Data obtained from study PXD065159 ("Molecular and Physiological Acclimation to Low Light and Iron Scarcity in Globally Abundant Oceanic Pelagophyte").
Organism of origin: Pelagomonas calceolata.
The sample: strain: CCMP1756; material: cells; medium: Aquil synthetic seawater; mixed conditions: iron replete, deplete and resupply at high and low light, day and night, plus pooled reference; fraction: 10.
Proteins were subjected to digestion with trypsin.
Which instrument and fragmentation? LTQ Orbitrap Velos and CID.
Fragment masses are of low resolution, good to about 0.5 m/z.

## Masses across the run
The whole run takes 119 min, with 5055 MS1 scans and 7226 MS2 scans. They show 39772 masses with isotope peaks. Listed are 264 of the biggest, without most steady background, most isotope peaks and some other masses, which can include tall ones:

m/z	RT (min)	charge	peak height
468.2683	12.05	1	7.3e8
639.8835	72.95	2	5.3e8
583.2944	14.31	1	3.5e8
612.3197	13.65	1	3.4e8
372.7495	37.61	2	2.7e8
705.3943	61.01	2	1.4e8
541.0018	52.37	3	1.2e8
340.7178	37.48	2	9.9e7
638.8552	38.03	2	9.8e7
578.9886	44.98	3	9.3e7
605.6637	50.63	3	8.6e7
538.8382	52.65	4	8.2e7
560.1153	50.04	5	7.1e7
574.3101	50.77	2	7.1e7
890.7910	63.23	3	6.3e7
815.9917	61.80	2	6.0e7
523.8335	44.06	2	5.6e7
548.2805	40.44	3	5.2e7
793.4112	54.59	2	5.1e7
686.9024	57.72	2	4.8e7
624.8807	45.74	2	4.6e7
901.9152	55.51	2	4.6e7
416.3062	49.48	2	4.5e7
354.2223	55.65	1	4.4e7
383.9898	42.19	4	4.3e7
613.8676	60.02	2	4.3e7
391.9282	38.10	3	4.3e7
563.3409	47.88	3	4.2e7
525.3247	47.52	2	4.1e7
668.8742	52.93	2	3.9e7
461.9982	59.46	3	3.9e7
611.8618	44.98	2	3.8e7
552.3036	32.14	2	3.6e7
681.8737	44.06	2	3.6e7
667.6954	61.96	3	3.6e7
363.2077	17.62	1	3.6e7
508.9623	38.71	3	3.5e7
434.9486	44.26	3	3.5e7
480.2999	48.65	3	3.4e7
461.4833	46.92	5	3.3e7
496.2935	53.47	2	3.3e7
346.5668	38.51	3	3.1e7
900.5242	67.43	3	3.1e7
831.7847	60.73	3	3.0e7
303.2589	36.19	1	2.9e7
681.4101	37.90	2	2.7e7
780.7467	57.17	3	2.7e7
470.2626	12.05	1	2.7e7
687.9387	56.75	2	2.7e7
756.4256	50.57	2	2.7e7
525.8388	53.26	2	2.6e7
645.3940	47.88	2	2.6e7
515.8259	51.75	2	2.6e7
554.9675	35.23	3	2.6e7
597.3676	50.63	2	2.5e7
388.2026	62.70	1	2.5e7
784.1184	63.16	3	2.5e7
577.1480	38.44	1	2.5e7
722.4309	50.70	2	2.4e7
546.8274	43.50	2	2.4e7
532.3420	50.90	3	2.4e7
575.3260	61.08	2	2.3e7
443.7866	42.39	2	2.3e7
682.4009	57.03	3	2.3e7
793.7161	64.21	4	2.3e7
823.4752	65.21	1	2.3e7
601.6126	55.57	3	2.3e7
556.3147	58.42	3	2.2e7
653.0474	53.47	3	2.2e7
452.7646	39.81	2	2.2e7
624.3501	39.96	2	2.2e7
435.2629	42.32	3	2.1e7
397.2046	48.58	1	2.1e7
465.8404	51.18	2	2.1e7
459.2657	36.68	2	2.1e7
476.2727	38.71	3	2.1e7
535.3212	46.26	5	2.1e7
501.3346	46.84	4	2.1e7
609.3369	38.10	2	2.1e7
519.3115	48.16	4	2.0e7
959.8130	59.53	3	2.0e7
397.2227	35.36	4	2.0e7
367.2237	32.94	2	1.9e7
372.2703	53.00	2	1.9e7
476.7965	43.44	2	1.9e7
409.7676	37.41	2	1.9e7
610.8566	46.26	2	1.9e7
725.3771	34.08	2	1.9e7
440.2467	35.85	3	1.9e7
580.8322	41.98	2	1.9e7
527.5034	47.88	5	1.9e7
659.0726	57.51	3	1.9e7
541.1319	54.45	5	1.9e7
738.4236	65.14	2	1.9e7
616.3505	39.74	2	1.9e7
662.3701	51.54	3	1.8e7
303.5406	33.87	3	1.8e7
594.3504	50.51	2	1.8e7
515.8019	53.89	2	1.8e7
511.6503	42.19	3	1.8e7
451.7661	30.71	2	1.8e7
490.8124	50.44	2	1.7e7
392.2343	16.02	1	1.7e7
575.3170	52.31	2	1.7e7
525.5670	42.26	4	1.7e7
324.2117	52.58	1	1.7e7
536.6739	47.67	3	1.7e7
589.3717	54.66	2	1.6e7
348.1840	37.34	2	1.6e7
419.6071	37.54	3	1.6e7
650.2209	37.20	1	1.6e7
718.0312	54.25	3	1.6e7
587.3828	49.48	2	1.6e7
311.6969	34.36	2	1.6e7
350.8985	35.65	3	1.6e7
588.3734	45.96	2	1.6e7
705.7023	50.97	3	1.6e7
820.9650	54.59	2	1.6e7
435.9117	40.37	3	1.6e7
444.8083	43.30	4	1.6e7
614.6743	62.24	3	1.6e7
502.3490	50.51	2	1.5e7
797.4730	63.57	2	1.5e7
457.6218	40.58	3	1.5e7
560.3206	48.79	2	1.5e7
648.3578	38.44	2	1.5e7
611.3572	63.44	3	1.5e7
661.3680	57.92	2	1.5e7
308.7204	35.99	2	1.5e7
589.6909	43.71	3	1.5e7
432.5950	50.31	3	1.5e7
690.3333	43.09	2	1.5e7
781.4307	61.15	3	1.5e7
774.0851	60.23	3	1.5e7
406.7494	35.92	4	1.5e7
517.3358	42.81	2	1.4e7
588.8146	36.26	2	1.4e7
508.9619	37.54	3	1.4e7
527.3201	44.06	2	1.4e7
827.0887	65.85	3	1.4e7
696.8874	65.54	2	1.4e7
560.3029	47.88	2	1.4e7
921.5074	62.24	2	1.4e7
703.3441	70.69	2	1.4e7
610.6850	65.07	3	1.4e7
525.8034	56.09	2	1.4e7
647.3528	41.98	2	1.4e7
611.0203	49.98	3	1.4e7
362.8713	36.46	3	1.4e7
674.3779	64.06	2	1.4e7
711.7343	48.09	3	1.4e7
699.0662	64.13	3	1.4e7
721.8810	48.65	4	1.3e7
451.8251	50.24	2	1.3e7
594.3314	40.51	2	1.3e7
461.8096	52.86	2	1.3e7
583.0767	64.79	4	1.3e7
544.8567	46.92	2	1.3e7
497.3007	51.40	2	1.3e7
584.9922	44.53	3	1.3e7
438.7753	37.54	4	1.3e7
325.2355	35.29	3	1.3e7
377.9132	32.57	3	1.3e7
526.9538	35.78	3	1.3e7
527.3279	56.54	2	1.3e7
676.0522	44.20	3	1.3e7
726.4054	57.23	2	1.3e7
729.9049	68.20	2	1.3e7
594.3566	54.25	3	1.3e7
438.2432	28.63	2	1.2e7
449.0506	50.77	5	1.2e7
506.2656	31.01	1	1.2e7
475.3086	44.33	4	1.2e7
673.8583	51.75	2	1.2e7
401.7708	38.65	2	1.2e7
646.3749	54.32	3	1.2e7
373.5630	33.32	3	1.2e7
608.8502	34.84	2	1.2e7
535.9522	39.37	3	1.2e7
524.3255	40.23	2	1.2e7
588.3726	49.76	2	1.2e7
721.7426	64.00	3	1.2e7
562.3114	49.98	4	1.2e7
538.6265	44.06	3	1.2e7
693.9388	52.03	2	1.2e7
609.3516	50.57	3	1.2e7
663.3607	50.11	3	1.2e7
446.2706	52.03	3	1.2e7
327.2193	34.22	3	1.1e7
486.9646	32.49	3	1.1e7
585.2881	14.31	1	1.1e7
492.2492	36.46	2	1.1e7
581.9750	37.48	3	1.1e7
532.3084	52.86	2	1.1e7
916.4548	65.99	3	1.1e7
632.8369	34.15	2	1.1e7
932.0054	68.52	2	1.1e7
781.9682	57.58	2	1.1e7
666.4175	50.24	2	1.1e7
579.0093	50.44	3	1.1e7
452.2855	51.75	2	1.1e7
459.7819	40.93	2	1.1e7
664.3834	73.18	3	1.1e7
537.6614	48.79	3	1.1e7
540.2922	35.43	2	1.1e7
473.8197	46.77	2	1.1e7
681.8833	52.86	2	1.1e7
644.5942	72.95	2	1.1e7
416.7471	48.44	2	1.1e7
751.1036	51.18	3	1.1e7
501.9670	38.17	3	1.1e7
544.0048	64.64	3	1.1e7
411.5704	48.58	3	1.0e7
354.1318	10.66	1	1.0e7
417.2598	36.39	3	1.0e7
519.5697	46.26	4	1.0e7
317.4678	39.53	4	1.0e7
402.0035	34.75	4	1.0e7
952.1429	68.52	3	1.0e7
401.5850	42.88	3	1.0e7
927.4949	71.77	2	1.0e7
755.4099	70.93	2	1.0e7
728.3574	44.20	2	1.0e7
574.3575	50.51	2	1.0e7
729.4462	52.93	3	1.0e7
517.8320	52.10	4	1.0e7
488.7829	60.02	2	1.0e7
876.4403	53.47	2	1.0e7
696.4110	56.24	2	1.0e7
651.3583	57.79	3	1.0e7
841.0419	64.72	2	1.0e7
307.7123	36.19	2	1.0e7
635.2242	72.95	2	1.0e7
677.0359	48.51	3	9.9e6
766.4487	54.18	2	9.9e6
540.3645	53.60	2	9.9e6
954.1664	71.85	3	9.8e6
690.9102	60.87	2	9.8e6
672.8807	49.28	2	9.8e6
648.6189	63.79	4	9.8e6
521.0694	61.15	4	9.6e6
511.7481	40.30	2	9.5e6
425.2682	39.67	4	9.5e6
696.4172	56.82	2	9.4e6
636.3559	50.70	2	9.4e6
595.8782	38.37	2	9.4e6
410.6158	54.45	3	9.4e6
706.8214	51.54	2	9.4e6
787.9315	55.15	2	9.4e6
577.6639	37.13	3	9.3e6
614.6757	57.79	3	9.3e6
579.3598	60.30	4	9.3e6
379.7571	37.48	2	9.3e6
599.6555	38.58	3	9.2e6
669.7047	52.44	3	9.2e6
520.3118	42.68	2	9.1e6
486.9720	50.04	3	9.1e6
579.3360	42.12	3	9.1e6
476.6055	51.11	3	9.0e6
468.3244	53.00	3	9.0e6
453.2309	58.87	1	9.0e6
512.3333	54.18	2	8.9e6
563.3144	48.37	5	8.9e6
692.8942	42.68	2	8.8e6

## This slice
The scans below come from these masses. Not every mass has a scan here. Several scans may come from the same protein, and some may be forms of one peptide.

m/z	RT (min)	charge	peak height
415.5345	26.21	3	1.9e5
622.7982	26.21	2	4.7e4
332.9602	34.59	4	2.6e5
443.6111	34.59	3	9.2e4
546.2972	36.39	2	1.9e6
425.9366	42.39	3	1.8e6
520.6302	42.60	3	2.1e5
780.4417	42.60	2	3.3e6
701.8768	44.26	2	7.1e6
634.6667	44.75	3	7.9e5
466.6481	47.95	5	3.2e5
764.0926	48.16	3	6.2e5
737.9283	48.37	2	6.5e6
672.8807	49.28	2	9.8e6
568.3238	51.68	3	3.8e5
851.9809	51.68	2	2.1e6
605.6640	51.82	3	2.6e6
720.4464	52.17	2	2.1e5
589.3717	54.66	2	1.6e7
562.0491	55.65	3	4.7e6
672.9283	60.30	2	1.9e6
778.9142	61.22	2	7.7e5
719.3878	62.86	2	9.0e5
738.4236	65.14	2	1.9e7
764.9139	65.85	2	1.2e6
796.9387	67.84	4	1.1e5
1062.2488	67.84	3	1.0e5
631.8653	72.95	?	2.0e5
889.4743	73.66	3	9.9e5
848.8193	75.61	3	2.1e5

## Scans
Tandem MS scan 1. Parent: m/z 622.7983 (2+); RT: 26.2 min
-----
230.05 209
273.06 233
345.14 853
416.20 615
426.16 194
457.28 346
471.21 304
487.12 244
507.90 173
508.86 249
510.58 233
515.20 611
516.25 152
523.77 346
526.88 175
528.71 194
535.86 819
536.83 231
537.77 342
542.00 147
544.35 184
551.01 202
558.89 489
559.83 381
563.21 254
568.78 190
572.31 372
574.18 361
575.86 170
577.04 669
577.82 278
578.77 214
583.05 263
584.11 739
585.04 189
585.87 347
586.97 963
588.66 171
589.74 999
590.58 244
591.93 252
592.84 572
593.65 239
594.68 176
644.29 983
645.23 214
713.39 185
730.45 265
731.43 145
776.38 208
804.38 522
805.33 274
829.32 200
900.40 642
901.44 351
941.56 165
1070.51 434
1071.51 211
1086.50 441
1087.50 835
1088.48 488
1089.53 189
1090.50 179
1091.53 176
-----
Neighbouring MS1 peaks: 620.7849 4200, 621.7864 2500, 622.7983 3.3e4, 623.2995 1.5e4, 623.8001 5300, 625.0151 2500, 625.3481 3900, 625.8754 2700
Best match: [+229.1629]-DAVEC[+57.0215]HER [high, 99%]
Labelled peaks: b4 = 644.29; b1 = 345.14; b7²⁺ = 535.86; y7 = 900.40; b2 = 416.20; b3 = 515.20; b5 = 804.38; b7 = 1070.51; y7 13C = 901.44; b6²⁺ = 471.21; b5 13C = 805.33; b4 13C = 645.23; b7 13C = 1071.51; a5 = 776.38; y6 = 829.32; b3 13C = 516.25

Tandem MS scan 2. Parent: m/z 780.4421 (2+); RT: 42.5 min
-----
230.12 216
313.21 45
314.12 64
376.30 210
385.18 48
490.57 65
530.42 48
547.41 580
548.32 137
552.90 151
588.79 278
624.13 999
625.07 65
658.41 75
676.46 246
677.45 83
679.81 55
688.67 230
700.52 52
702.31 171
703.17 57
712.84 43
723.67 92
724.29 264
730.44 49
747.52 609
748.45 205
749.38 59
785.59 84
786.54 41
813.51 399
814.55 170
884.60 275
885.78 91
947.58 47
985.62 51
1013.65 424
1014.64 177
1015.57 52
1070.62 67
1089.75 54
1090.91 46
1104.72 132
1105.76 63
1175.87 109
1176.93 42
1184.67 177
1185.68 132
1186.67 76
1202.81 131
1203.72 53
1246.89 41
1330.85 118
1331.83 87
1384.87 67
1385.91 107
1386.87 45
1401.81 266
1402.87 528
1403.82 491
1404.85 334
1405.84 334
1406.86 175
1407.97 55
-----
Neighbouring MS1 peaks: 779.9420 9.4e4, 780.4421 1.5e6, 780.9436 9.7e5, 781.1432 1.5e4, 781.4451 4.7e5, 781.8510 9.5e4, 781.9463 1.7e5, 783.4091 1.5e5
Best match: [+42.0106]-AAEAAK[+229.1629]AEGNK[+229.1629] [high, 99%]
Labelled peaks: y8²⁺ = 624.13; y5 = 747.52; y3 = 547.41; b8 = 1013.65; b6 = 813.51; b7 = 884.60; y10²⁺ = 724.29; y4 = 676.46; y9²⁺ = 688.67; y1 = 376.30; y5 13C = 748.45; b8 13C = 1014.64; b10 = 1184.67; b6 13C = 814.55; y6²⁺ = 552.90; y3 13C = 548.32; b10 13C = 1185.68; y6 = 1104.72; y7 = 1175.87; b7 13C = 885.78; y4 13C = 677.45; y4-H2O = 658.41; b9 = 1070.62; y2 = 490.57; b3 = 314.12; y6 13C = 1105.76; a8 = 985.62; y5-NH3 = 730.44; y3-NH3 = 530.42; b4 = 385.18; y7 13C = 1176.93; y8 = 1246.89

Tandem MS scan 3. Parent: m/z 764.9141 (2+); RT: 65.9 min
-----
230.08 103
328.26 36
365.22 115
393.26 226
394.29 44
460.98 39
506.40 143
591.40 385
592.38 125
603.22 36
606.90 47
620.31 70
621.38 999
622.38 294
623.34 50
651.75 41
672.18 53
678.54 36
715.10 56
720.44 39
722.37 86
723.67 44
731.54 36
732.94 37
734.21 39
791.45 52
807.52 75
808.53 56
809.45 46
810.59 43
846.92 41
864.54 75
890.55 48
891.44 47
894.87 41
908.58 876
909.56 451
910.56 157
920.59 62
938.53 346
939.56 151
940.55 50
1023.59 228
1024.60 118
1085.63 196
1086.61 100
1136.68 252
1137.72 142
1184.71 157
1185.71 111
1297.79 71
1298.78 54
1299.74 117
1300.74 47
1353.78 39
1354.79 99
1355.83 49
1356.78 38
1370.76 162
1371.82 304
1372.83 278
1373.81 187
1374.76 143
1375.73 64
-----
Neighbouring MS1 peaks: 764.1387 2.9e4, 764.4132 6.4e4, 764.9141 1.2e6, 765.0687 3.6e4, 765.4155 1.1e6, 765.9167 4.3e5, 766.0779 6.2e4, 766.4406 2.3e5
Best match: [+229.1629]-YLDTSEFVLGR [high, 99%]
Labelled peaks: b3 = 621.38; y8 = 908.58; y8 13C = 909.56; y5 = 591.40; b6 = 938.53; b3 13C = 622.38; y10 = 1136.68; y9 = 1023.59; b1 = 393.26; b7 = 1085.63; b8 = 1184.71; b6 13C = 939.56; b2 = 506.40; y10 13C = 1137.72; y5 13C = 592.38; y9 13C = 1024.60; a1 = 365.22; b8 13C = 1185.71; b7 13C = 1086.61; b10 = 1354.79; b4 = 722.37; y7 = 807.52; b9 = 1297.79; b6-H2O = 920.59; b9 13C = 1298.78; b5-H2O = 791.45; b10 13C = 1355.83; y8-H2O = 890.55; b5 = 809.45; b1 13C = 394.29; y6 = 720.44; y3-NH3 = 328.26

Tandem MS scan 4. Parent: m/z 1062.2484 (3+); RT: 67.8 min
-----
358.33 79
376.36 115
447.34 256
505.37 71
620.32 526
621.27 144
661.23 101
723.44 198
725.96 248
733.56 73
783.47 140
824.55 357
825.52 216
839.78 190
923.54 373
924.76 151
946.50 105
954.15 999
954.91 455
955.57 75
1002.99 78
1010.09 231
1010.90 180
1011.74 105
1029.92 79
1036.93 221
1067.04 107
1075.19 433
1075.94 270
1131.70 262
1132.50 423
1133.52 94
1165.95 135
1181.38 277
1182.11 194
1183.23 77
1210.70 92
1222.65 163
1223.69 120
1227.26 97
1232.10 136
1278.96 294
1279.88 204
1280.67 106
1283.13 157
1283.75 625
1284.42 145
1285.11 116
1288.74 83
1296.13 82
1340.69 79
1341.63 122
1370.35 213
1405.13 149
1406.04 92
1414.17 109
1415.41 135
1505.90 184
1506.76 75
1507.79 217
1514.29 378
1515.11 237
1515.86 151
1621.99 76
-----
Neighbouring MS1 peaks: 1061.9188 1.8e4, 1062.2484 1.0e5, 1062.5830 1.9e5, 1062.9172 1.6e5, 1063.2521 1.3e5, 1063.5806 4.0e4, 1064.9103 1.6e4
Best match: [+229.1629]-QFDLSSGK[+229.1629]EINGGDLEIVTFEAK[+229.1629] [high, 99%]
Labelled peaks: b14²⁺ = 954.15; b3 = 620.32; b16²⁺ = 1075.19; y6 = 923.54; y5 = 824.55; b18²⁺ = 1181.38; b17²⁺ = 1131.70; y2 = 447.34; y11²⁺ or b9²⁺ = 725.96; y12 = 1507.79; y5 13C = 825.52; y4 = 723.44; b11²⁺ = 839.78; b19-H2O²⁺ = 1222.65; y20²⁺ = 1283.13; b22²⁺ or y22-H2O²⁺ = 1405.13; b3 13C = 621.27; b19²⁺ = 1232.10; y1 = 376.36; y22²⁺ = 1414.17; b7-H2O = 946.50; y21²⁺ = 1340.69; y13 = 1621.99; b4 = 733.56; b2 = 505.37

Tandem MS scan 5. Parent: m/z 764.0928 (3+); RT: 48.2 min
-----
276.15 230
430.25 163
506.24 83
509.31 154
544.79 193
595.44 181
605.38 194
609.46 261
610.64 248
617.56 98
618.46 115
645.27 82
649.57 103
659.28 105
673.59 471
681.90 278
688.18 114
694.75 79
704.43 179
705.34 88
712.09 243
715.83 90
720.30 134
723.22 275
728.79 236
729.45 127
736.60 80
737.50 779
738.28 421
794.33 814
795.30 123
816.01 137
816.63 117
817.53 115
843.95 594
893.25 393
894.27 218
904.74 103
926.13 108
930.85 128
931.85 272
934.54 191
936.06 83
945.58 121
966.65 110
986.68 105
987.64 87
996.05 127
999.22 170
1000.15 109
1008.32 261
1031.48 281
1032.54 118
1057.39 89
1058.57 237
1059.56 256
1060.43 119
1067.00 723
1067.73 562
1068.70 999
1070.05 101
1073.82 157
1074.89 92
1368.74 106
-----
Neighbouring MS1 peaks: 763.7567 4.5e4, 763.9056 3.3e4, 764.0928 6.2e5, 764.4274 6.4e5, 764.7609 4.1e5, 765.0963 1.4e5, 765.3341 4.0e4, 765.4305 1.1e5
Best match: [+229.1629]-AETEK[+229.1629]AEQQIVVTETR [high, 99%]
Labelled peaks: b10²⁺ = 794.33; b9²⁺ = 737.50; b11²⁺ = 843.95; b8²⁺ = 673.59; b12²⁺ = 893.25; b14²⁺ = 1008.32; b7²⁺ = 609.46; b15²⁺ = 1058.57; y2 = 276.15; y5 = 605.38; b13-H2O²⁺ = 934.54; y6 = 704.43; b14-H2O²⁺ = 999.22; b2 = 430.25; b5²⁺ = 509.31; y12²⁺ = 816.01; y8 = 945.58; y6 13C = 705.34; y4 = 506.24

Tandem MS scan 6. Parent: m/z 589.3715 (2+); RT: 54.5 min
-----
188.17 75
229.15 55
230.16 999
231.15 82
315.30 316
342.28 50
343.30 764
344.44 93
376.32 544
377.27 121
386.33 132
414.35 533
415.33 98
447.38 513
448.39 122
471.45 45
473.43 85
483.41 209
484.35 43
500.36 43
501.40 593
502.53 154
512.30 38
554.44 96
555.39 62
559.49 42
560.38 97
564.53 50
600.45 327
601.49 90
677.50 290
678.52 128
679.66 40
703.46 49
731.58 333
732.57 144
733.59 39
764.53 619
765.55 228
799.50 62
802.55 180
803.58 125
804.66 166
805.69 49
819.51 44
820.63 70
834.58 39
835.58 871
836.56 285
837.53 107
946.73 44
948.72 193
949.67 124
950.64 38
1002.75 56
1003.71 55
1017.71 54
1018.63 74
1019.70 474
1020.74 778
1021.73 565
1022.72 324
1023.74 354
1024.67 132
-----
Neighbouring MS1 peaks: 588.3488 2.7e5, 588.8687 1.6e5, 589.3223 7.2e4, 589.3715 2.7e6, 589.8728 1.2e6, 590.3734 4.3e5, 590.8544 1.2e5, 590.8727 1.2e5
Best match: [+229.1629]-LASVMAK[+229.1629] [high, 99%]
Labelled peaks: y6 = 835.58; b1 = 343.30; y5 = 764.53; b3 = 501.40; y1 = 376.32; b2 = 414.35; y2 = 447.38; b5 = 731.58; b4 = 600.45; a1 = 315.30; y4 = 677.50; y6 13C = 836.56; y5 13C = 765.55; b3-H2O = 483.41; b6 = 802.55; b3 13C = 502.53; b5 13C = 732.57; a2 = 386.33; y4 13C = 678.52; y2 13C = 448.39; y1 13C = 377.27; b2 13C = 415.33; y3-H2O = 560.38; b4 13C = 601.49; a3 = 473.43; a5 = 703.46

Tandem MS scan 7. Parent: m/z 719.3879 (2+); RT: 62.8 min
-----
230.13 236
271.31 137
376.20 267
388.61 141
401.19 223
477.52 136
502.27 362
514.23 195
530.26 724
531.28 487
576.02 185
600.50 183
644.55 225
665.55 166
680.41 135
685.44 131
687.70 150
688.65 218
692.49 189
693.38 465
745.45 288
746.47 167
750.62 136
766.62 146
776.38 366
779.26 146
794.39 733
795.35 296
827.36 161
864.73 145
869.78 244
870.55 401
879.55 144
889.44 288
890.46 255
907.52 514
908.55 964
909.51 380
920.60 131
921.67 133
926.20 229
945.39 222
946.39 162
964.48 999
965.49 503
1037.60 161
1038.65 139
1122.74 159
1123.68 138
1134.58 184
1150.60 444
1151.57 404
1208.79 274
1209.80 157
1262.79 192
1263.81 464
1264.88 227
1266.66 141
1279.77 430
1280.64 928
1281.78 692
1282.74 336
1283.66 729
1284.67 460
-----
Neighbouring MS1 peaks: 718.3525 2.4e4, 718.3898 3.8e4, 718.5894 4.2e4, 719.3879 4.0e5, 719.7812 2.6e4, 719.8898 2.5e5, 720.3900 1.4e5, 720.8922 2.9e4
Best match: [+229.1629]-GNEYTIGWLR [high, 99%]
Labelled peaks: b7 = 964.48; y7 = 908.55; b5 = 794.39; b3 = 530.26; b6 = 907.52; b7 13C = 965.49; b4 = 693.38; b9 = 1263.81; b8 = 1150.60; y9 = 1151.57; y7 13C = 909.51; b5-H2O = 776.38; a3 = 502.27; b5 13C = 795.35; y6 = 745.45; b6-H2O = 889.44; b9 13C = 1264.88; b2 = 401.19; y4-NH3 = 514.23; y9-NH3 = 1134.58; y6 13C = 746.47; y8 = 1037.60

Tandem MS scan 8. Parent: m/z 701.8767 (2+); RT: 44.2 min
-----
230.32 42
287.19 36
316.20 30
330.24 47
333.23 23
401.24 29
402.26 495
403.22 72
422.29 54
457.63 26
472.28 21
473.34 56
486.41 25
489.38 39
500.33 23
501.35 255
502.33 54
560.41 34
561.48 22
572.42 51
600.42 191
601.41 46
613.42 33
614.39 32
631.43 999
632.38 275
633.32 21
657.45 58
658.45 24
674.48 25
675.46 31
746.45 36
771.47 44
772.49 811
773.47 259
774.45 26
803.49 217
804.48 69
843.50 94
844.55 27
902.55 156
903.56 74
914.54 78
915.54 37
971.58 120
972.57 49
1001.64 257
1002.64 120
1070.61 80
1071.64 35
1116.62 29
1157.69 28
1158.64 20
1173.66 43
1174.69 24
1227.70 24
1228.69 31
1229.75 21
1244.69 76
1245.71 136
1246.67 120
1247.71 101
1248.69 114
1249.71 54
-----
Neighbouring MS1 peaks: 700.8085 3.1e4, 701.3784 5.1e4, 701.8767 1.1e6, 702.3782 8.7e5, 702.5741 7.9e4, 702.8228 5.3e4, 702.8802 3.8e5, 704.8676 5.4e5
Best match: [+229.1629]-GDVVGDAAGVSAR [high, 99%]
Labelled peaks: y7 = 631.43; b6 = 772.49; b2 = 402.26; y7 13C = 632.38; b6 13C = 773.47; y11 = 1001.64; b3 = 501.35; y9 = 803.49; b4 = 600.42; y10 = 902.55; y11 13C = 1002.64; b9 = 971.58; b7 = 843.50; b10 = 1070.61; b8 = 914.54; y10 13C = 903.56; b2 13C = 403.22; y9 13C = 804.48; b5 = 657.45; a3 = 473.34; b3 13C = 502.33; a4 = 572.42; b9 13C = 972.57; b4 13C = 601.41; y5 = 489.38; b8 13C = 915.54; b1 = 287.19; y8 = 746.45; b10 13C = 1071.64; y6 = 560.41; y7-H2O = 613.42; b12 = 1228.69; y12 = 1116.62; b11 = 1157.69; b7 13C = 844.55; b5 13C = 658.45; y3 = 333.23; y5-NH3 = 472.28; b12 13C = 1229.75; b11 13C = 1158.64

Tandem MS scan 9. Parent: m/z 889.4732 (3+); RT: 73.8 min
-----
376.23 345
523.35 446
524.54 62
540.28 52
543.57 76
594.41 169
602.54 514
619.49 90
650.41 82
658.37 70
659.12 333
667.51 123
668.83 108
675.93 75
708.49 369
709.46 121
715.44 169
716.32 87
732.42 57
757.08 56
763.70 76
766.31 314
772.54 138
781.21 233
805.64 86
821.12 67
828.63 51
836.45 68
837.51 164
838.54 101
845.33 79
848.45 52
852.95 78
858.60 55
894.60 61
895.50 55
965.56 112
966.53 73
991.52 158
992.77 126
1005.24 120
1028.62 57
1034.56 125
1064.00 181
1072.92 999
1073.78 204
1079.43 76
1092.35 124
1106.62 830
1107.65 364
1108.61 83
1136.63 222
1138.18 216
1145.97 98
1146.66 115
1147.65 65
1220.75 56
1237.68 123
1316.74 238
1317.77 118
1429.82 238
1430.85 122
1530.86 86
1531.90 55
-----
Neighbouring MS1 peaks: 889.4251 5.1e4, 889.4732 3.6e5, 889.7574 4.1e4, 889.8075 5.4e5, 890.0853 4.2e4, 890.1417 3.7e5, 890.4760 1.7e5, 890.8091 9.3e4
Best match: [+229.1629]-SLLDFDADPLLTGNAGENAFK[+229.1629] [high, 99%]
Labelled peaks: b19²⁺ = 1072.92; b8 = 1106.62; b9²⁺ = 602.54; y2 = 523.35; y4 = 708.49; b8 13C = 1107.65; y1 = 376.23; b10²⁺ = 659.12; b12²⁺ = 766.31; b11 = 1429.82; b10 = 1316.74; y13²⁺ = 781.21; y9 = 1136.63; y3 = 594.41; b11²⁺ = 715.44; y5 = 837.51; b7 = 991.52; y10 = 1237.68; b11 13C = 1430.85; y4 13C = 709.46; y17²⁺ = 1005.24; b10 13C = 1317.77; y7 = 965.56; b20²⁺ = 1145.97; y10²⁺ = 619.49; b12 = 1530.86; b5 = 805.64; b3 = 543.57; y11²⁺ = 675.93; y7 13C = 966.53; b4 = 658.37; y2 13C = 524.54; y6 = 894.60; y12²⁺ = 732.42; b12-H2O²⁺ = 757.08; y10-NH3 = 1220.75; b12 13C = 1531.90; y8²⁺ = 540.28

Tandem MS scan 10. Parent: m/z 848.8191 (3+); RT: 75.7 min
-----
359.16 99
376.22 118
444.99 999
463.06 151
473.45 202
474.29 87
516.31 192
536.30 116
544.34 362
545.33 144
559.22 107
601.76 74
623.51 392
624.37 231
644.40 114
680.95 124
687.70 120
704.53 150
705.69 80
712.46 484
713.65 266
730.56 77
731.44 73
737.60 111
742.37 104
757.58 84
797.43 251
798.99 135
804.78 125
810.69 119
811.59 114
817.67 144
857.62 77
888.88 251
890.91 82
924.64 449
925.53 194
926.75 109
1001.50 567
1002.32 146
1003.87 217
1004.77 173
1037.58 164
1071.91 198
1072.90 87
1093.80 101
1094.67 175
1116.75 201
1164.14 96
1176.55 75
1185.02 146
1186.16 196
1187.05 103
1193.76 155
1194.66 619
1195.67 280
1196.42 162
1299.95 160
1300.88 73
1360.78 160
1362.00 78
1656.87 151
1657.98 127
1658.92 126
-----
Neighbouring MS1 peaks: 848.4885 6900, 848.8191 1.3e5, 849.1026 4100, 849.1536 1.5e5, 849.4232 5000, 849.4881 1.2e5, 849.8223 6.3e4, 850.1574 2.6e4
Best match: [+229.1629]-ENAPAIVFIDEIDAIATK[+229.1629]R [high, 99%]
Labelled peaks: y6²⁺ = 444.99; y16²⁺ = 1001.50; b5 = 712.46; b7 = 924.64; y9²⁺ = 623.51; b3 = 544.34; b5 13C = 713.65; y6 = 888.88; y7 = 1003.87; b2 = 473.45; y8 = 1116.75; b8 = 1071.91; b18²⁺ = 1186.16; b7 13C = 925.53; a3 = 516.31; y7 13C = 1004.77; b10 = 1299.95; y10 = 1360.78; b7²⁺ = 463.06; b13 = 1656.87; y4 = 704.53; b9 = 1185.02; b3 13C = 545.33; y5 = 817.67; b13 13C = 1657.98; y10²⁺ = 680.95; y11²⁺ = 737.60; y8²⁺ = 559.22; y18²⁺ = 1093.80; b1 = 359.16; b2 13C = 474.29; b8 13C = 1072.90; y4 13C = 705.69; b10 13C = 1300.88

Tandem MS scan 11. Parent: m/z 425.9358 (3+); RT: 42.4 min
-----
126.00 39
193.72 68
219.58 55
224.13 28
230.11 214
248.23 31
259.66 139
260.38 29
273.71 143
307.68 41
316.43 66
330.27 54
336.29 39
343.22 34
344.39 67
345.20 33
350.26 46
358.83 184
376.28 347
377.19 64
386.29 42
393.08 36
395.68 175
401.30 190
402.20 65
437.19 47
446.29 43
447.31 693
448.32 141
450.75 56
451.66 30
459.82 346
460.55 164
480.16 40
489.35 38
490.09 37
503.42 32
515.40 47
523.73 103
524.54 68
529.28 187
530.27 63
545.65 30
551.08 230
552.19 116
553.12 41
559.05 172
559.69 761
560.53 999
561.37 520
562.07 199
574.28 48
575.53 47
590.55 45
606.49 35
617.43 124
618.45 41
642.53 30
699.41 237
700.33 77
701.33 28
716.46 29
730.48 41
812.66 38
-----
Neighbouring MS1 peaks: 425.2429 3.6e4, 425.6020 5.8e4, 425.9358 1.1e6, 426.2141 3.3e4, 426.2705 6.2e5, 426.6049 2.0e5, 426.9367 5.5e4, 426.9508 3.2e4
Best match: [+229.1629]-RC[+57.0215]LGLAK[+229.1629] [high, 99%]
Labelled peaks: y3 = 560.53; y2 = 447.31; y1 = 376.28; b4-NH3 = 699.41; b2-NH3 = 529.28; b4²⁺ = 358.83; b2²⁺ = 273.71; y2 13C = 448.32; y4 = 617.43; b4-NH3 13C = 700.33; y1 13C = 377.19; b2-NH3 13C = 530.27; b6²⁺ = 450.75; b1 = 386.29; y5 = 730.48; y4 13C = 618.45; b4 = 716.46

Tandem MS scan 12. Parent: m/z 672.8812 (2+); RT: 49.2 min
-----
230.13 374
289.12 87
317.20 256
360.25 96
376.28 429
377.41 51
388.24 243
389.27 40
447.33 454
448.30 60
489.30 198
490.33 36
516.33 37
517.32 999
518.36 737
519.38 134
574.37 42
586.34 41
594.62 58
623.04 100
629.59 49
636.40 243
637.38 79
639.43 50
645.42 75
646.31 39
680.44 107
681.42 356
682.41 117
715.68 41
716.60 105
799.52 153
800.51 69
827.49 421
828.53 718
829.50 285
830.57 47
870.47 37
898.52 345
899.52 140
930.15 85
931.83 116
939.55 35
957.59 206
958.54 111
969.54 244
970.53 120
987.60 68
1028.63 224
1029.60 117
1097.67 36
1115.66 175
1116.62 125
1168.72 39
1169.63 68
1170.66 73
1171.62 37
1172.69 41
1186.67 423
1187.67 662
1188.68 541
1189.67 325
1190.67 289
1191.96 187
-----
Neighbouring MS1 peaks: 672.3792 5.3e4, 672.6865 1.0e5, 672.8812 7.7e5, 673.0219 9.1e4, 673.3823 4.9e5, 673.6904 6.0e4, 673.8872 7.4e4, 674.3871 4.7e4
Best match: [+229.1629]-SAEFYAAK[+229.1629] [high, 98%]
Labelled peaks: b3 = 517.32; y5 = 828.53; y2 = 447.33; y1 = 376.28; b5 = 827.49; y4 = 681.42; b6 = 898.52; y5 13C = 829.50; b1 = 317.20; b7 = 969.54; a4 = 636.40; b2 = 388.24; y7 = 1028.63; y6 = 957.59; a3 = 489.30; b6 13C = 899.52; b7 13C = 970.53; y4 13C = 682.41; y7 13C = 1029.60; y6 13C = 958.54; a2 = 360.25; a1 = 289.12; y2 13C = 448.30; y1 13C = 377.41; b2 13C = 389.27; a6 = 870.47; y6-H2O = 939.55

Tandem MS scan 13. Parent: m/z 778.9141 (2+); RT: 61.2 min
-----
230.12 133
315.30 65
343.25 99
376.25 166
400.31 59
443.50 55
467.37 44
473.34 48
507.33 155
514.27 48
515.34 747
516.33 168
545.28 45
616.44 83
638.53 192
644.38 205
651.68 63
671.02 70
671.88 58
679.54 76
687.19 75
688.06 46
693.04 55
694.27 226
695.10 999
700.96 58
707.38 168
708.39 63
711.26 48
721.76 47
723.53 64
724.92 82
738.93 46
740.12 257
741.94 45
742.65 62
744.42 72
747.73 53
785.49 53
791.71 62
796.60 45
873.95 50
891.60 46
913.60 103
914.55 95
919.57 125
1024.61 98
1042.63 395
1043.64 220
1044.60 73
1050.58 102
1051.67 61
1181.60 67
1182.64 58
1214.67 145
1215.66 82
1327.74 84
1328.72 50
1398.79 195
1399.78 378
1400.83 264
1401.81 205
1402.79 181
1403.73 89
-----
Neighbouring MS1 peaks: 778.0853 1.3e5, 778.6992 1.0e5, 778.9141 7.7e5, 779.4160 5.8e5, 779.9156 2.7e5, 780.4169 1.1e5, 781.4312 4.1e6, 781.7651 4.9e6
Best match: [+229.1629]-LGDEQFMMK[+229.1629] [high, 99%]
Labelled peaks: b3 = 515.34; y6 = 1042.63; y6 13C = 1043.64; b4 = 644.38; y3 = 638.53; b3 13C = 516.33; y1 = 376.25; y2 = 507.33; y8 = 1214.67; b6 = 919.57; y5 = 913.60; b7 = 1050.58; b1 = 343.25; y6-H2O = 1024.61; a4 = 616.44; y8 13C = 1215.66; a5 = 744.42; b8 = 1181.60; a1 = 315.30; b7 13C = 1051.67; b2 = 400.31; b8 13C = 1182.64; y4 = 785.49; a6 = 891.60

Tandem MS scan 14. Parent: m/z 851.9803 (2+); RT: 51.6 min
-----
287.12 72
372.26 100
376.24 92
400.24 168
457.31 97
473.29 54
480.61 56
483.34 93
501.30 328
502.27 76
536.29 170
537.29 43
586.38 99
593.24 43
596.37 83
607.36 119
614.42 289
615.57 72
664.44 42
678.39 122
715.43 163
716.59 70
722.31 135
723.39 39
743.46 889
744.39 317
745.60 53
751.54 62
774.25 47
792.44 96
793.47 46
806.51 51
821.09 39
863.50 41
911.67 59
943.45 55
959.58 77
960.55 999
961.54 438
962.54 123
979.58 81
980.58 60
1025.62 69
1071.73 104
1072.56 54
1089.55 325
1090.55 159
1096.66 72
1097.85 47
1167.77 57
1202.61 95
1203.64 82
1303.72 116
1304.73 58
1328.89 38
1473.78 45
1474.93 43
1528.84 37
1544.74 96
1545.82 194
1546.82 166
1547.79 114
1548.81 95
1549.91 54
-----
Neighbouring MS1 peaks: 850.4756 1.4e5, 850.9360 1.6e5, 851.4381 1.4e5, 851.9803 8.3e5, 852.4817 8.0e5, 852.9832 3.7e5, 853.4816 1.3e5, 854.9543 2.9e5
Best match: [+229.1629]-GLTIEPANAAC[+57.0215]K[+229.1629] [high, 99%]
Labelled peaks: y7 = 960.55; b5 = 743.46; y7 13C = 961.54; b3 = 501.30; y8 = 1089.55; b5 13C = 744.39; b4 = 614.42; y2 = 536.29; b2 = 400.24; a5 = 715.43; y8 13C = 1090.55; y4 = 678.39; y3 = 607.36; y10 = 1303.72; a2 = 372.26; a4 = 586.38; y5 = 792.44; y9 = 1202.61; b3-H2O = 483.34; y1 = 376.24; b4-H2O = 596.37; y9 13C = 1203.64; b3 13C = 502.27; b1 = 287.12; b4 13C = 615.57; b9 = 1096.66; b8 = 1025.62; b7 = 911.67; y10 13C = 1304.73; b10 = 1167.77; y7-NH3 = 943.45; a3 = 473.29; b9 13C = 1097.85; y5 13C = 793.47; y2 13C = 537.29; y6 = 863.50

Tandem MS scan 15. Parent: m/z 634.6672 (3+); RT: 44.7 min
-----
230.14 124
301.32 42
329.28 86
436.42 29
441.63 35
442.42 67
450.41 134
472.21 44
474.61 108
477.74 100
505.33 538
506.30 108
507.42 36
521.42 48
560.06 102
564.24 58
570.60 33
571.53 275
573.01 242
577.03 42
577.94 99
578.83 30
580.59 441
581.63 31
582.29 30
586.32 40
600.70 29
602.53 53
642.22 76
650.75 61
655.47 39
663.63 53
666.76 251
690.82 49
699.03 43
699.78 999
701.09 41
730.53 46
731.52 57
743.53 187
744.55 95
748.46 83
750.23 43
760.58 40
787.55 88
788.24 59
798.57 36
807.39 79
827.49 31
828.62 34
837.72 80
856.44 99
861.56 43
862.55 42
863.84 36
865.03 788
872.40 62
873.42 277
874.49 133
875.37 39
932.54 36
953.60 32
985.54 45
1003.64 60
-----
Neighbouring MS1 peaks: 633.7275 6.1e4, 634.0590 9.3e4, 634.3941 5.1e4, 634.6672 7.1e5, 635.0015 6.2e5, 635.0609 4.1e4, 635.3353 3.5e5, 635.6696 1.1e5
Best match: [+229.1629]-VLEGDRAALQDTNDR [high, 99%]
Labelled peaks: b11²⁺ = 699.78; y4 = 505.33; y10²⁺ = 580.59; b3 or y10-H2O²⁺ = 571.53; y12²⁺ = 666.76; b5 = 743.53; b6²⁺ = 450.41; y4 13C = 506.30; b9²⁺ = 577.94; b5 13C = 744.55; y14²⁺ = 787.55; b1 = 329.28; y6 = 748.46; b2 = 442.42; y9 = 1003.64; b8²⁺ = 521.42; y9-H2O = 985.54; y7 = 861.56; a1 = 301.32; y8 = 932.54; b7-NH3 = 953.60

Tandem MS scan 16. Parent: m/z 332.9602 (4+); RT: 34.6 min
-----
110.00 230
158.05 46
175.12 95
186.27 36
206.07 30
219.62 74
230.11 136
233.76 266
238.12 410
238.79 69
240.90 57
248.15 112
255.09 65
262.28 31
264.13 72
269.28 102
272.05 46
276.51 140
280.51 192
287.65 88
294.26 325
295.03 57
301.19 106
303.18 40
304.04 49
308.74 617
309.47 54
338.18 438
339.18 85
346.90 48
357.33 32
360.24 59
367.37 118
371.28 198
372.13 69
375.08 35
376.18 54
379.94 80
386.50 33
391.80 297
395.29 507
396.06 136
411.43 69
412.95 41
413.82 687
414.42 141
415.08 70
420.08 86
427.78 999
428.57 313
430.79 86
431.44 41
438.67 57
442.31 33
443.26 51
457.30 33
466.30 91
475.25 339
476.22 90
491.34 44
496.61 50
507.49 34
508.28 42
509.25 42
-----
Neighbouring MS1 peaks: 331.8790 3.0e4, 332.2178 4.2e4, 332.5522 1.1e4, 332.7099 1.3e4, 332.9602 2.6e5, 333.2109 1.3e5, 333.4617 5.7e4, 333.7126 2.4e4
Best match: [+229.1629]-K[+229.1629]GPIHYR [fairly high, 95%]
Labelled peaks: b4²⁺ = 427.78; y2 = 338.18; y3²⁺ = 238.12; y3 = 475.25; b1²⁺ = 294.26; Imm-H = 110.00; b3²⁺ = 371.28; y1 = 175.12; y3 13C = 476.22

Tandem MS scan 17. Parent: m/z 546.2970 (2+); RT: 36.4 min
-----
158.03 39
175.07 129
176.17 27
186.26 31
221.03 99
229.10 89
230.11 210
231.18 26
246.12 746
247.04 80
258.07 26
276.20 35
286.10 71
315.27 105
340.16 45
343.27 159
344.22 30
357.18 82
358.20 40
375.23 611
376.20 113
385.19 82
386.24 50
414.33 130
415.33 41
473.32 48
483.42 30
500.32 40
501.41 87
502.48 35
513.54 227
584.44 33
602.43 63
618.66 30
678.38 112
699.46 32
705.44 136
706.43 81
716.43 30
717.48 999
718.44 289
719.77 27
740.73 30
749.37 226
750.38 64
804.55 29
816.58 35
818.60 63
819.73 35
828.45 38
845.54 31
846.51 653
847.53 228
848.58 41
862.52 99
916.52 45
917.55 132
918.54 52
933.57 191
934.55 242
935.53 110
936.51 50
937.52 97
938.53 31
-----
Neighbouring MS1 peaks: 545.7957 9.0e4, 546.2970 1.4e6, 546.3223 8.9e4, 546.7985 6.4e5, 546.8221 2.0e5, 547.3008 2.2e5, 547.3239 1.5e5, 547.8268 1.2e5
Best match: [+229.1629]-LASTDEAR [high, 99%]
Labelled peaks: b5 = 717.48; y2 = 246.12; b6 = 846.51; y3 = 375.23; b5 13C = 718.44; b6 13C = 847.53; y7 = 749.37; b1 = 343.27; b7 = 917.55; b2 = 414.33; y1 = 175.07; y3 13C = 376.20; y6 = 678.38; a1 = 315.27; y2-NH3 = 229.10; b3 = 501.41; y3-H2O = 357.18; y7 13C = 750.38; b4 = 602.43; b7 13C = 918.54; b2 13C = 415.33; y1-NH3 = 158.03; b6-H2O = 828.45; b3 13C = 502.48; b4-H2O = 584.44; b5-H2O = 699.46; b3-H2O = 483.42

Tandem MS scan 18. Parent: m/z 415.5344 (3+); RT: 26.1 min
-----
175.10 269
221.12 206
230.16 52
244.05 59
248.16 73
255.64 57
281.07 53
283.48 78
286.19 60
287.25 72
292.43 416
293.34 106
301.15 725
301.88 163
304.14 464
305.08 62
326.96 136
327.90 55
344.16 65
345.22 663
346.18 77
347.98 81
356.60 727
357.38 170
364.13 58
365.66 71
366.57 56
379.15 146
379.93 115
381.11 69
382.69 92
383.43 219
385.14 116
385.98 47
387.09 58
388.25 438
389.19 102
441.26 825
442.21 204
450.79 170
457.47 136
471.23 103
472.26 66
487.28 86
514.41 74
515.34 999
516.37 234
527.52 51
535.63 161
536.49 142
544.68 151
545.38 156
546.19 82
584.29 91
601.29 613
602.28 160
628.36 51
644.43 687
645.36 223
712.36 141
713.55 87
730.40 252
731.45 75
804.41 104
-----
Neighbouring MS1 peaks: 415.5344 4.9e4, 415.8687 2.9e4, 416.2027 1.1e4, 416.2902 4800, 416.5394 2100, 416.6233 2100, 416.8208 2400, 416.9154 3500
Same neutral mass as scan 1, in a different charge state and at about the same time. Recurring here: that scan's b1, b3, b4, b5, b6²⁺ and b7²⁺.
Best match: [+229.1629]-DAVEC[+57.0215]HER [high, 99%]
Labelled peaks: b3 = 515.34; y3 = 441.26; y4²⁺ or y7³⁺ = 301.15; b4 = 644.43; b1 = 345.22; y4 = 601.29; y2 = 304.14; a2 = 388.25; y1 = 175.10; y5 = 730.40; b3 13C = 516.37; b4 13C = 645.36; y3²⁺ = 221.12; y3 13C = 442.21; y7²⁺ = 450.79; b7²⁺ = 535.63; y4 13C = 602.28; y5-H2O = 712.36; b5 = 804.41; b6²⁺ = 471.23; y4-NH3 = 584.29; a3 = 487.28; y5 13C = 731.45; y2-NH3 = 287.25; y5²⁺ = 365.66; y2-H2O = 286.19

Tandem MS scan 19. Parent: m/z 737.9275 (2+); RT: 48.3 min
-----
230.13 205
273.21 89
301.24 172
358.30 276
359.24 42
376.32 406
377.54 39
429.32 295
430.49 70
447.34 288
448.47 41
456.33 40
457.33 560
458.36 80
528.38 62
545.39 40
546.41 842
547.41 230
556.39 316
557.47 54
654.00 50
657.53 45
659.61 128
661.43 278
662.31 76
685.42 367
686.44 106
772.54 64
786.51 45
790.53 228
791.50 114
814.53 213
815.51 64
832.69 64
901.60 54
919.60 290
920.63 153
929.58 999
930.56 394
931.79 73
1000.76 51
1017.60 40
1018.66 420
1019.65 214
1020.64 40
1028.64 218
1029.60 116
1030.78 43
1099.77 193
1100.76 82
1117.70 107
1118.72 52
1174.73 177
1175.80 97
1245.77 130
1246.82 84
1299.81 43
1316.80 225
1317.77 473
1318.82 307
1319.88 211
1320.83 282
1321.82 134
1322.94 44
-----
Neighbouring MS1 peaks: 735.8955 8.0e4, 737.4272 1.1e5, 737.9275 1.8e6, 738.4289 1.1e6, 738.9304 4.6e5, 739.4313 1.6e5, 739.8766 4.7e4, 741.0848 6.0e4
Best match: [+229.1629]-AGVVEEDVAK[+229.1629] [high, 99%]
Labelled peaks: b7 = 929.58; y3 = 546.41; b3 = 457.33; y7 = 1018.66; y1 = 376.32; b7 13C = 930.56; b5 = 685.42; b4 = 556.39; a3 or y2-H2O = 429.32; y6 = 919.60; y2 = 447.34; y4 = 661.43; b2 = 358.30; y3 13C = 547.41; y5 = 790.53; b8 = 1028.64; y7 13C = 1019.65; b6 = 814.53; b9 or y8-H2O = 1099.77; y9 = 1174.73; b1 = 301.24; y6 13C = 920.63; b8 13C = 1029.60; y5 13C = 791.50; y8 = 1117.70; b5 13C = 686.44; y9 13C = 1175.80; a1 = 273.21; b3 13C = 458.36; y4 13C = 662.31; y5-H2O = 772.54; b6 13C = 815.51; b4 13C = 557.47; y8 13C = 1118.72; a5 = 657.53; a6 = 786.51; y2 13C = 448.47

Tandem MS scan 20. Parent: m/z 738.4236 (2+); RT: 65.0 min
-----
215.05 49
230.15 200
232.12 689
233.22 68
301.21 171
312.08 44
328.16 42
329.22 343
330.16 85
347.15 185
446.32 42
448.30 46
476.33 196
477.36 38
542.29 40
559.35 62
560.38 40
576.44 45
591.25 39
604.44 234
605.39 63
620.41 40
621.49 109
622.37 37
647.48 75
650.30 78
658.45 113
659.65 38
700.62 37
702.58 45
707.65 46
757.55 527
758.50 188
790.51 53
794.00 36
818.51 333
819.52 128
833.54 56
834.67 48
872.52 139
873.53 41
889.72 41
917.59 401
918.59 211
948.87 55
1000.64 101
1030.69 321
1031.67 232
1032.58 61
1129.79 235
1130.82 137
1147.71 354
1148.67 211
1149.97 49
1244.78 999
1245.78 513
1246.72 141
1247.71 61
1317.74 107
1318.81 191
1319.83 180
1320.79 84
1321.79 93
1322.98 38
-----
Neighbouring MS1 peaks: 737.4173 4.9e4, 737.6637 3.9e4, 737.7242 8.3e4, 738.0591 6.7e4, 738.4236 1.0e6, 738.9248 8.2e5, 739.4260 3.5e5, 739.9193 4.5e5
Best match: [+229.1629]-VFQDVVLVDGR [high, 99%]
Labelled peaks: b9 = 1244.78; y2 = 232.12; y7 = 757.55; b9 13C = 1245.78; b6 = 917.59; y10 = 1147.71; b1 = 329.22; b5 = 818.51; b7 = 1030.69; b8 = 1129.79; b3 = 604.44; b7 13C = 1031.67; b6 13C = 918.59; y10 13C = 1148.67; b2 = 476.33; y7 13C = 758.50; y3 = 347.15; a1 = 301.21; y8 = 872.52; b8 13C = 1130.82; b5 13C = 819.52; y6 = 658.45; y9 = 1000.64; b3 13C = 605.39; y5 = 559.35; a5 = 790.51; a2 = 448.30; a3 = 576.44; y4 = 446.32; y8 13C = 873.53; y5-NH3 = 542.29; b2 13C = 477.36

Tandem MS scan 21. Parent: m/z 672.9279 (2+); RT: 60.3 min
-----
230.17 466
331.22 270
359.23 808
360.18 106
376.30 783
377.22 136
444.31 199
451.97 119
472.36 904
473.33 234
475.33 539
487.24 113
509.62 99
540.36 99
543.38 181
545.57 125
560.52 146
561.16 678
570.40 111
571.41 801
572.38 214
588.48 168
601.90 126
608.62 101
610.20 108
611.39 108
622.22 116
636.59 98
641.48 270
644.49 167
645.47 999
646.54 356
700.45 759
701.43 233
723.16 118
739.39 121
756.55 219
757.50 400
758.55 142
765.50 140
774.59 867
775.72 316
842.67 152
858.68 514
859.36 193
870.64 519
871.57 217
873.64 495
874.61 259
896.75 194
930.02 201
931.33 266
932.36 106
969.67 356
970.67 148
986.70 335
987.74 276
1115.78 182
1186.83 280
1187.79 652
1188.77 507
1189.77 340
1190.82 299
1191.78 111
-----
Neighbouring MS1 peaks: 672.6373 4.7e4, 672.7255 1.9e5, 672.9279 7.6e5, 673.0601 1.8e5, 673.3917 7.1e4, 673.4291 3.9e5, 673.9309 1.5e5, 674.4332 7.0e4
Best match: [+229.1629]-ELVEGLVK[+229.1629] [high, 99%]
Labelled peaks: y4 = 645.47; b2 = 472.36; y5 = 774.59; b1 = 359.23; b3 = 571.41; y1 = 376.30; b4 = 700.45; y2 = 475.33; b6 = 870.64; y6 = 873.64; b5 = 757.50; y4 13C = 646.54; b7 = 969.67; y7 = 986.70; y5 13C = 775.72; a1 = 331.22; y6 13C = 874.61; b2 13C = 473.33; b4 13C = 701.43; y5-H2O = 756.55; b6 13C = 871.57; b3 13C = 572.38; a2 = 444.31; a3 = 543.38; y3 = 588.48; b7 13C = 970.67; b5 13C = 758.55; y1 13C = 377.22; b5-H2O = 739.39; y3-H2O = 570.40; b1 13C = 360.18

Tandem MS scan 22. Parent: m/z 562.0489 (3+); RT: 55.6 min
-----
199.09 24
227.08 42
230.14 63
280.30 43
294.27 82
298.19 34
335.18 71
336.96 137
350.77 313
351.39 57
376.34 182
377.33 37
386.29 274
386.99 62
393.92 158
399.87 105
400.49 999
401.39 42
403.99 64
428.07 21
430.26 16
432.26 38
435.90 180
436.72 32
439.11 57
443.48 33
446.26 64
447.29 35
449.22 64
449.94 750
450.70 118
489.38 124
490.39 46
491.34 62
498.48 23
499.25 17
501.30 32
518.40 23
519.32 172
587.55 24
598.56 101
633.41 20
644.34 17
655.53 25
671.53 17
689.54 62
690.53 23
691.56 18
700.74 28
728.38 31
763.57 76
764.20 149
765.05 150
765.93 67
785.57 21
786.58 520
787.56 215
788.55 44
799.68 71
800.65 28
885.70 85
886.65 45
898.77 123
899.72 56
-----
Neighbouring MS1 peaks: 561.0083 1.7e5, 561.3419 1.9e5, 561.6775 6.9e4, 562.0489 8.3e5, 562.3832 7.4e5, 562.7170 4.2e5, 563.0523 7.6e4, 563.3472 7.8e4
Best match: [+229.1629]-K[+229.1629]LVVPEALK[+229.1629] [high, 99%]
Labelled peaks: b3²⁺ = 400.49; b4²⁺ = 449.94; y5 = 786.58; b2²⁺ = 350.77; y5 13C = 787.56; y1 = 376.34; y5²⁺ = 393.92; y2 = 489.38; b4 = 898.77; b7²⁺ = 598.56; y6 = 885.70; b1²⁺ = 294.27; b3 = 799.68; y4 = 689.54; b4 13C = 899.72; y2 13C = 490.39; y6 13C = 886.65; y1 13C = 377.33; y6²⁺ = 443.48; b3 13C = 800.65; b1 = 587.55; b5²⁺ = 498.48; y4 13C = 690.53

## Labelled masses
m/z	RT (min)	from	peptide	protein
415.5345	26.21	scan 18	[+229.1629]-DAVEC[+57.0215]HER	Rieske domain-containing protein (A0A8J2WYU7)
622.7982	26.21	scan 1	[+229.1629]-DAVEC[+57.0215]HER	Rieske domain-containing protein (A0A8J2WYU7)
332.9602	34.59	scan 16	[+229.1629]-K[+229.1629]GPIHYR	60S ribosomal protein L13a (A0A7S4A6M8)
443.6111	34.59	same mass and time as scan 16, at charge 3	[+229.1629]-K[+229.1629]GPIHYR	60S ribosomal protein L13a (A0A7S4A6M8)
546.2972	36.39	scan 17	[+229.1629]-LASTDEAR	Rieske domain-containing protein (A0A8J2WYU7)
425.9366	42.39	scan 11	[+229.1629]-RC[+57.0215]LGLAK[+229.1629]	Glycine cleavage system P protein (A0A7S4A344)
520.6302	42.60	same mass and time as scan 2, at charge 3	[+42.0106]-AAEAAK[+229.1629]AEGNK[+229.1629]	Hsp70-Hsp90 organising protein (A0A8J2S883)
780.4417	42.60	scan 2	[+42.0106]-AAEAAK[+229.1629]AEGNK[+229.1629]	Hsp70-Hsp90 organising protein (A0A8J2S883)
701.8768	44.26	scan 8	[+229.1629]-GDVVGDAAGVSAR	Glycine cleavage system P protein (A0A7S4A344)
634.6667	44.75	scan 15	[+229.1629]-VLEGDRAALQDTNDR	Rieske domain-containing protein (A0A8J2WYU7)
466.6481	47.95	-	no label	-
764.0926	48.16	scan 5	[+229.1629]-AETEK[+229.1629]AEQQIVVTETR	Cilia- and flagella-associated protein 58 central coiled coil domain-containing protein (A0A8J2SZE5)
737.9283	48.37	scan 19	[+229.1629]-AGVVEEDVAK[+229.1629]	Glycine cleavage system P protein (A0A7S4A344)
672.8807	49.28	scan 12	[+229.1629]-SAEFYAAK[+229.1629]	60S ribosomal protein L13a (A0A7S4A6M8)
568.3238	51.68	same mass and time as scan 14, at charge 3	[+229.1629]-GLTIEPANAAC[+57.0215]K[+229.1629]	Hsp70-Hsp90 organising protein (A0A8J2S883)
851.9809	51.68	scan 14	[+229.1629]-GLTIEPANAAC[+57.0215]K[+229.1629]	Hsp70-Hsp90 organising protein (A0A8J2S883)
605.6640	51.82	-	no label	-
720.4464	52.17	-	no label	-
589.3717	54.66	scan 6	[+229.1629]-LASVMAK[+229.1629]	60S ribosomal protein L13a (A0A7S4A6M8)
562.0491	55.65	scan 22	[+229.1629]-K[+229.1629]LVVPEALK[+229.1629]	60S ribosomal protein L13a (A0A7S4A6M8)
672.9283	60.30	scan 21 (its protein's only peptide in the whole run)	[+229.1629]-ELVEGLVK[+229.1629]	Uncharacterized protein (A0A8J2S8R8) (rests on one peptide)
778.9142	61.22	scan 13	[+229.1629]-LGDEQFMMK[+229.1629]	Hsp70-Hsp90 organising protein (A0A8J2S883)
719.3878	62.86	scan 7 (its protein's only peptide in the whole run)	[+229.1629]-GNEYTIGWLR	Uncharacterized protein (A0A8J2SAA3) (rests on one peptide)
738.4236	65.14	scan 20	[+229.1629]-VFQDVVLVDGR	60S ribosomal protein L13a (A0A7S4A6M8)
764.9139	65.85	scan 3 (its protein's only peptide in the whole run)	[+229.1629]-YLDTSEFVLGR	Mitochondrial import inner membrane translocase subunit (A0A8J2T0W3) (rests on one peptide)
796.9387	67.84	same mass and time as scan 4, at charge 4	[+229.1629]-QFDLSSGK[+229.1629]EINGGDLEIVTFEAK[+229.1629]	Rieske domain-containing protein (A0A8J2WYU7)
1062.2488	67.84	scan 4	[+229.1629]-QFDLSSGK[+229.1629]EINGGDLEIVTFEAK[+229.1629]	Rieske domain-containing protein (A0A8J2WYU7)
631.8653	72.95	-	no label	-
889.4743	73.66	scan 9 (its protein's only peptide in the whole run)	[+229.1629]-SLLDFDADPLLTGNAGENAFK[+229.1629]	RING-type E3 ubiquitin transferase (A0A8J2X0B6) (rests on one peptide)
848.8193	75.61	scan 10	[+229.1629]-ENAPAIVFIDEIDAIATK[+229.1629]R	AAA+ ATPase domain-containing protein (A0A8J2SXQ2)

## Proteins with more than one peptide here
- Scans 1, 4, 15, 17 and 18: 4 peptides of Rieske domain-containing protein (PECAL_2P02240, A0A8J2WYU7). These scans cover residues 310-317, 603-617, 820-827 and 1000-1022 of its 1062 residues.
- Scans 2, 13 and 14: 3 peptides of Hsp70-Hsp90 organising protein (PECAL_1P32090, A0A8J2S883). These scans cover residues 2-12, 151-159 and 468-479 of its 557 residues.
- Scans 6, 12, 16, 20 and 22: 5 peptides of 60S ribosomal protein L13a (PCAL00307_LOCUS20753, A0A7S4A6M8). These scans cover residues 2-12, 19-25, 68-74, 117-125 and 164-171 of its 201 residues.
- Scans 8, 11 and 19: 3 peptides of Glycine cleavage system P protein (PCAL00307_LOCUS17390, A0A7S4A344). These scans cover residues 270-282, 412-418 and 866-875 of its 1001 residues.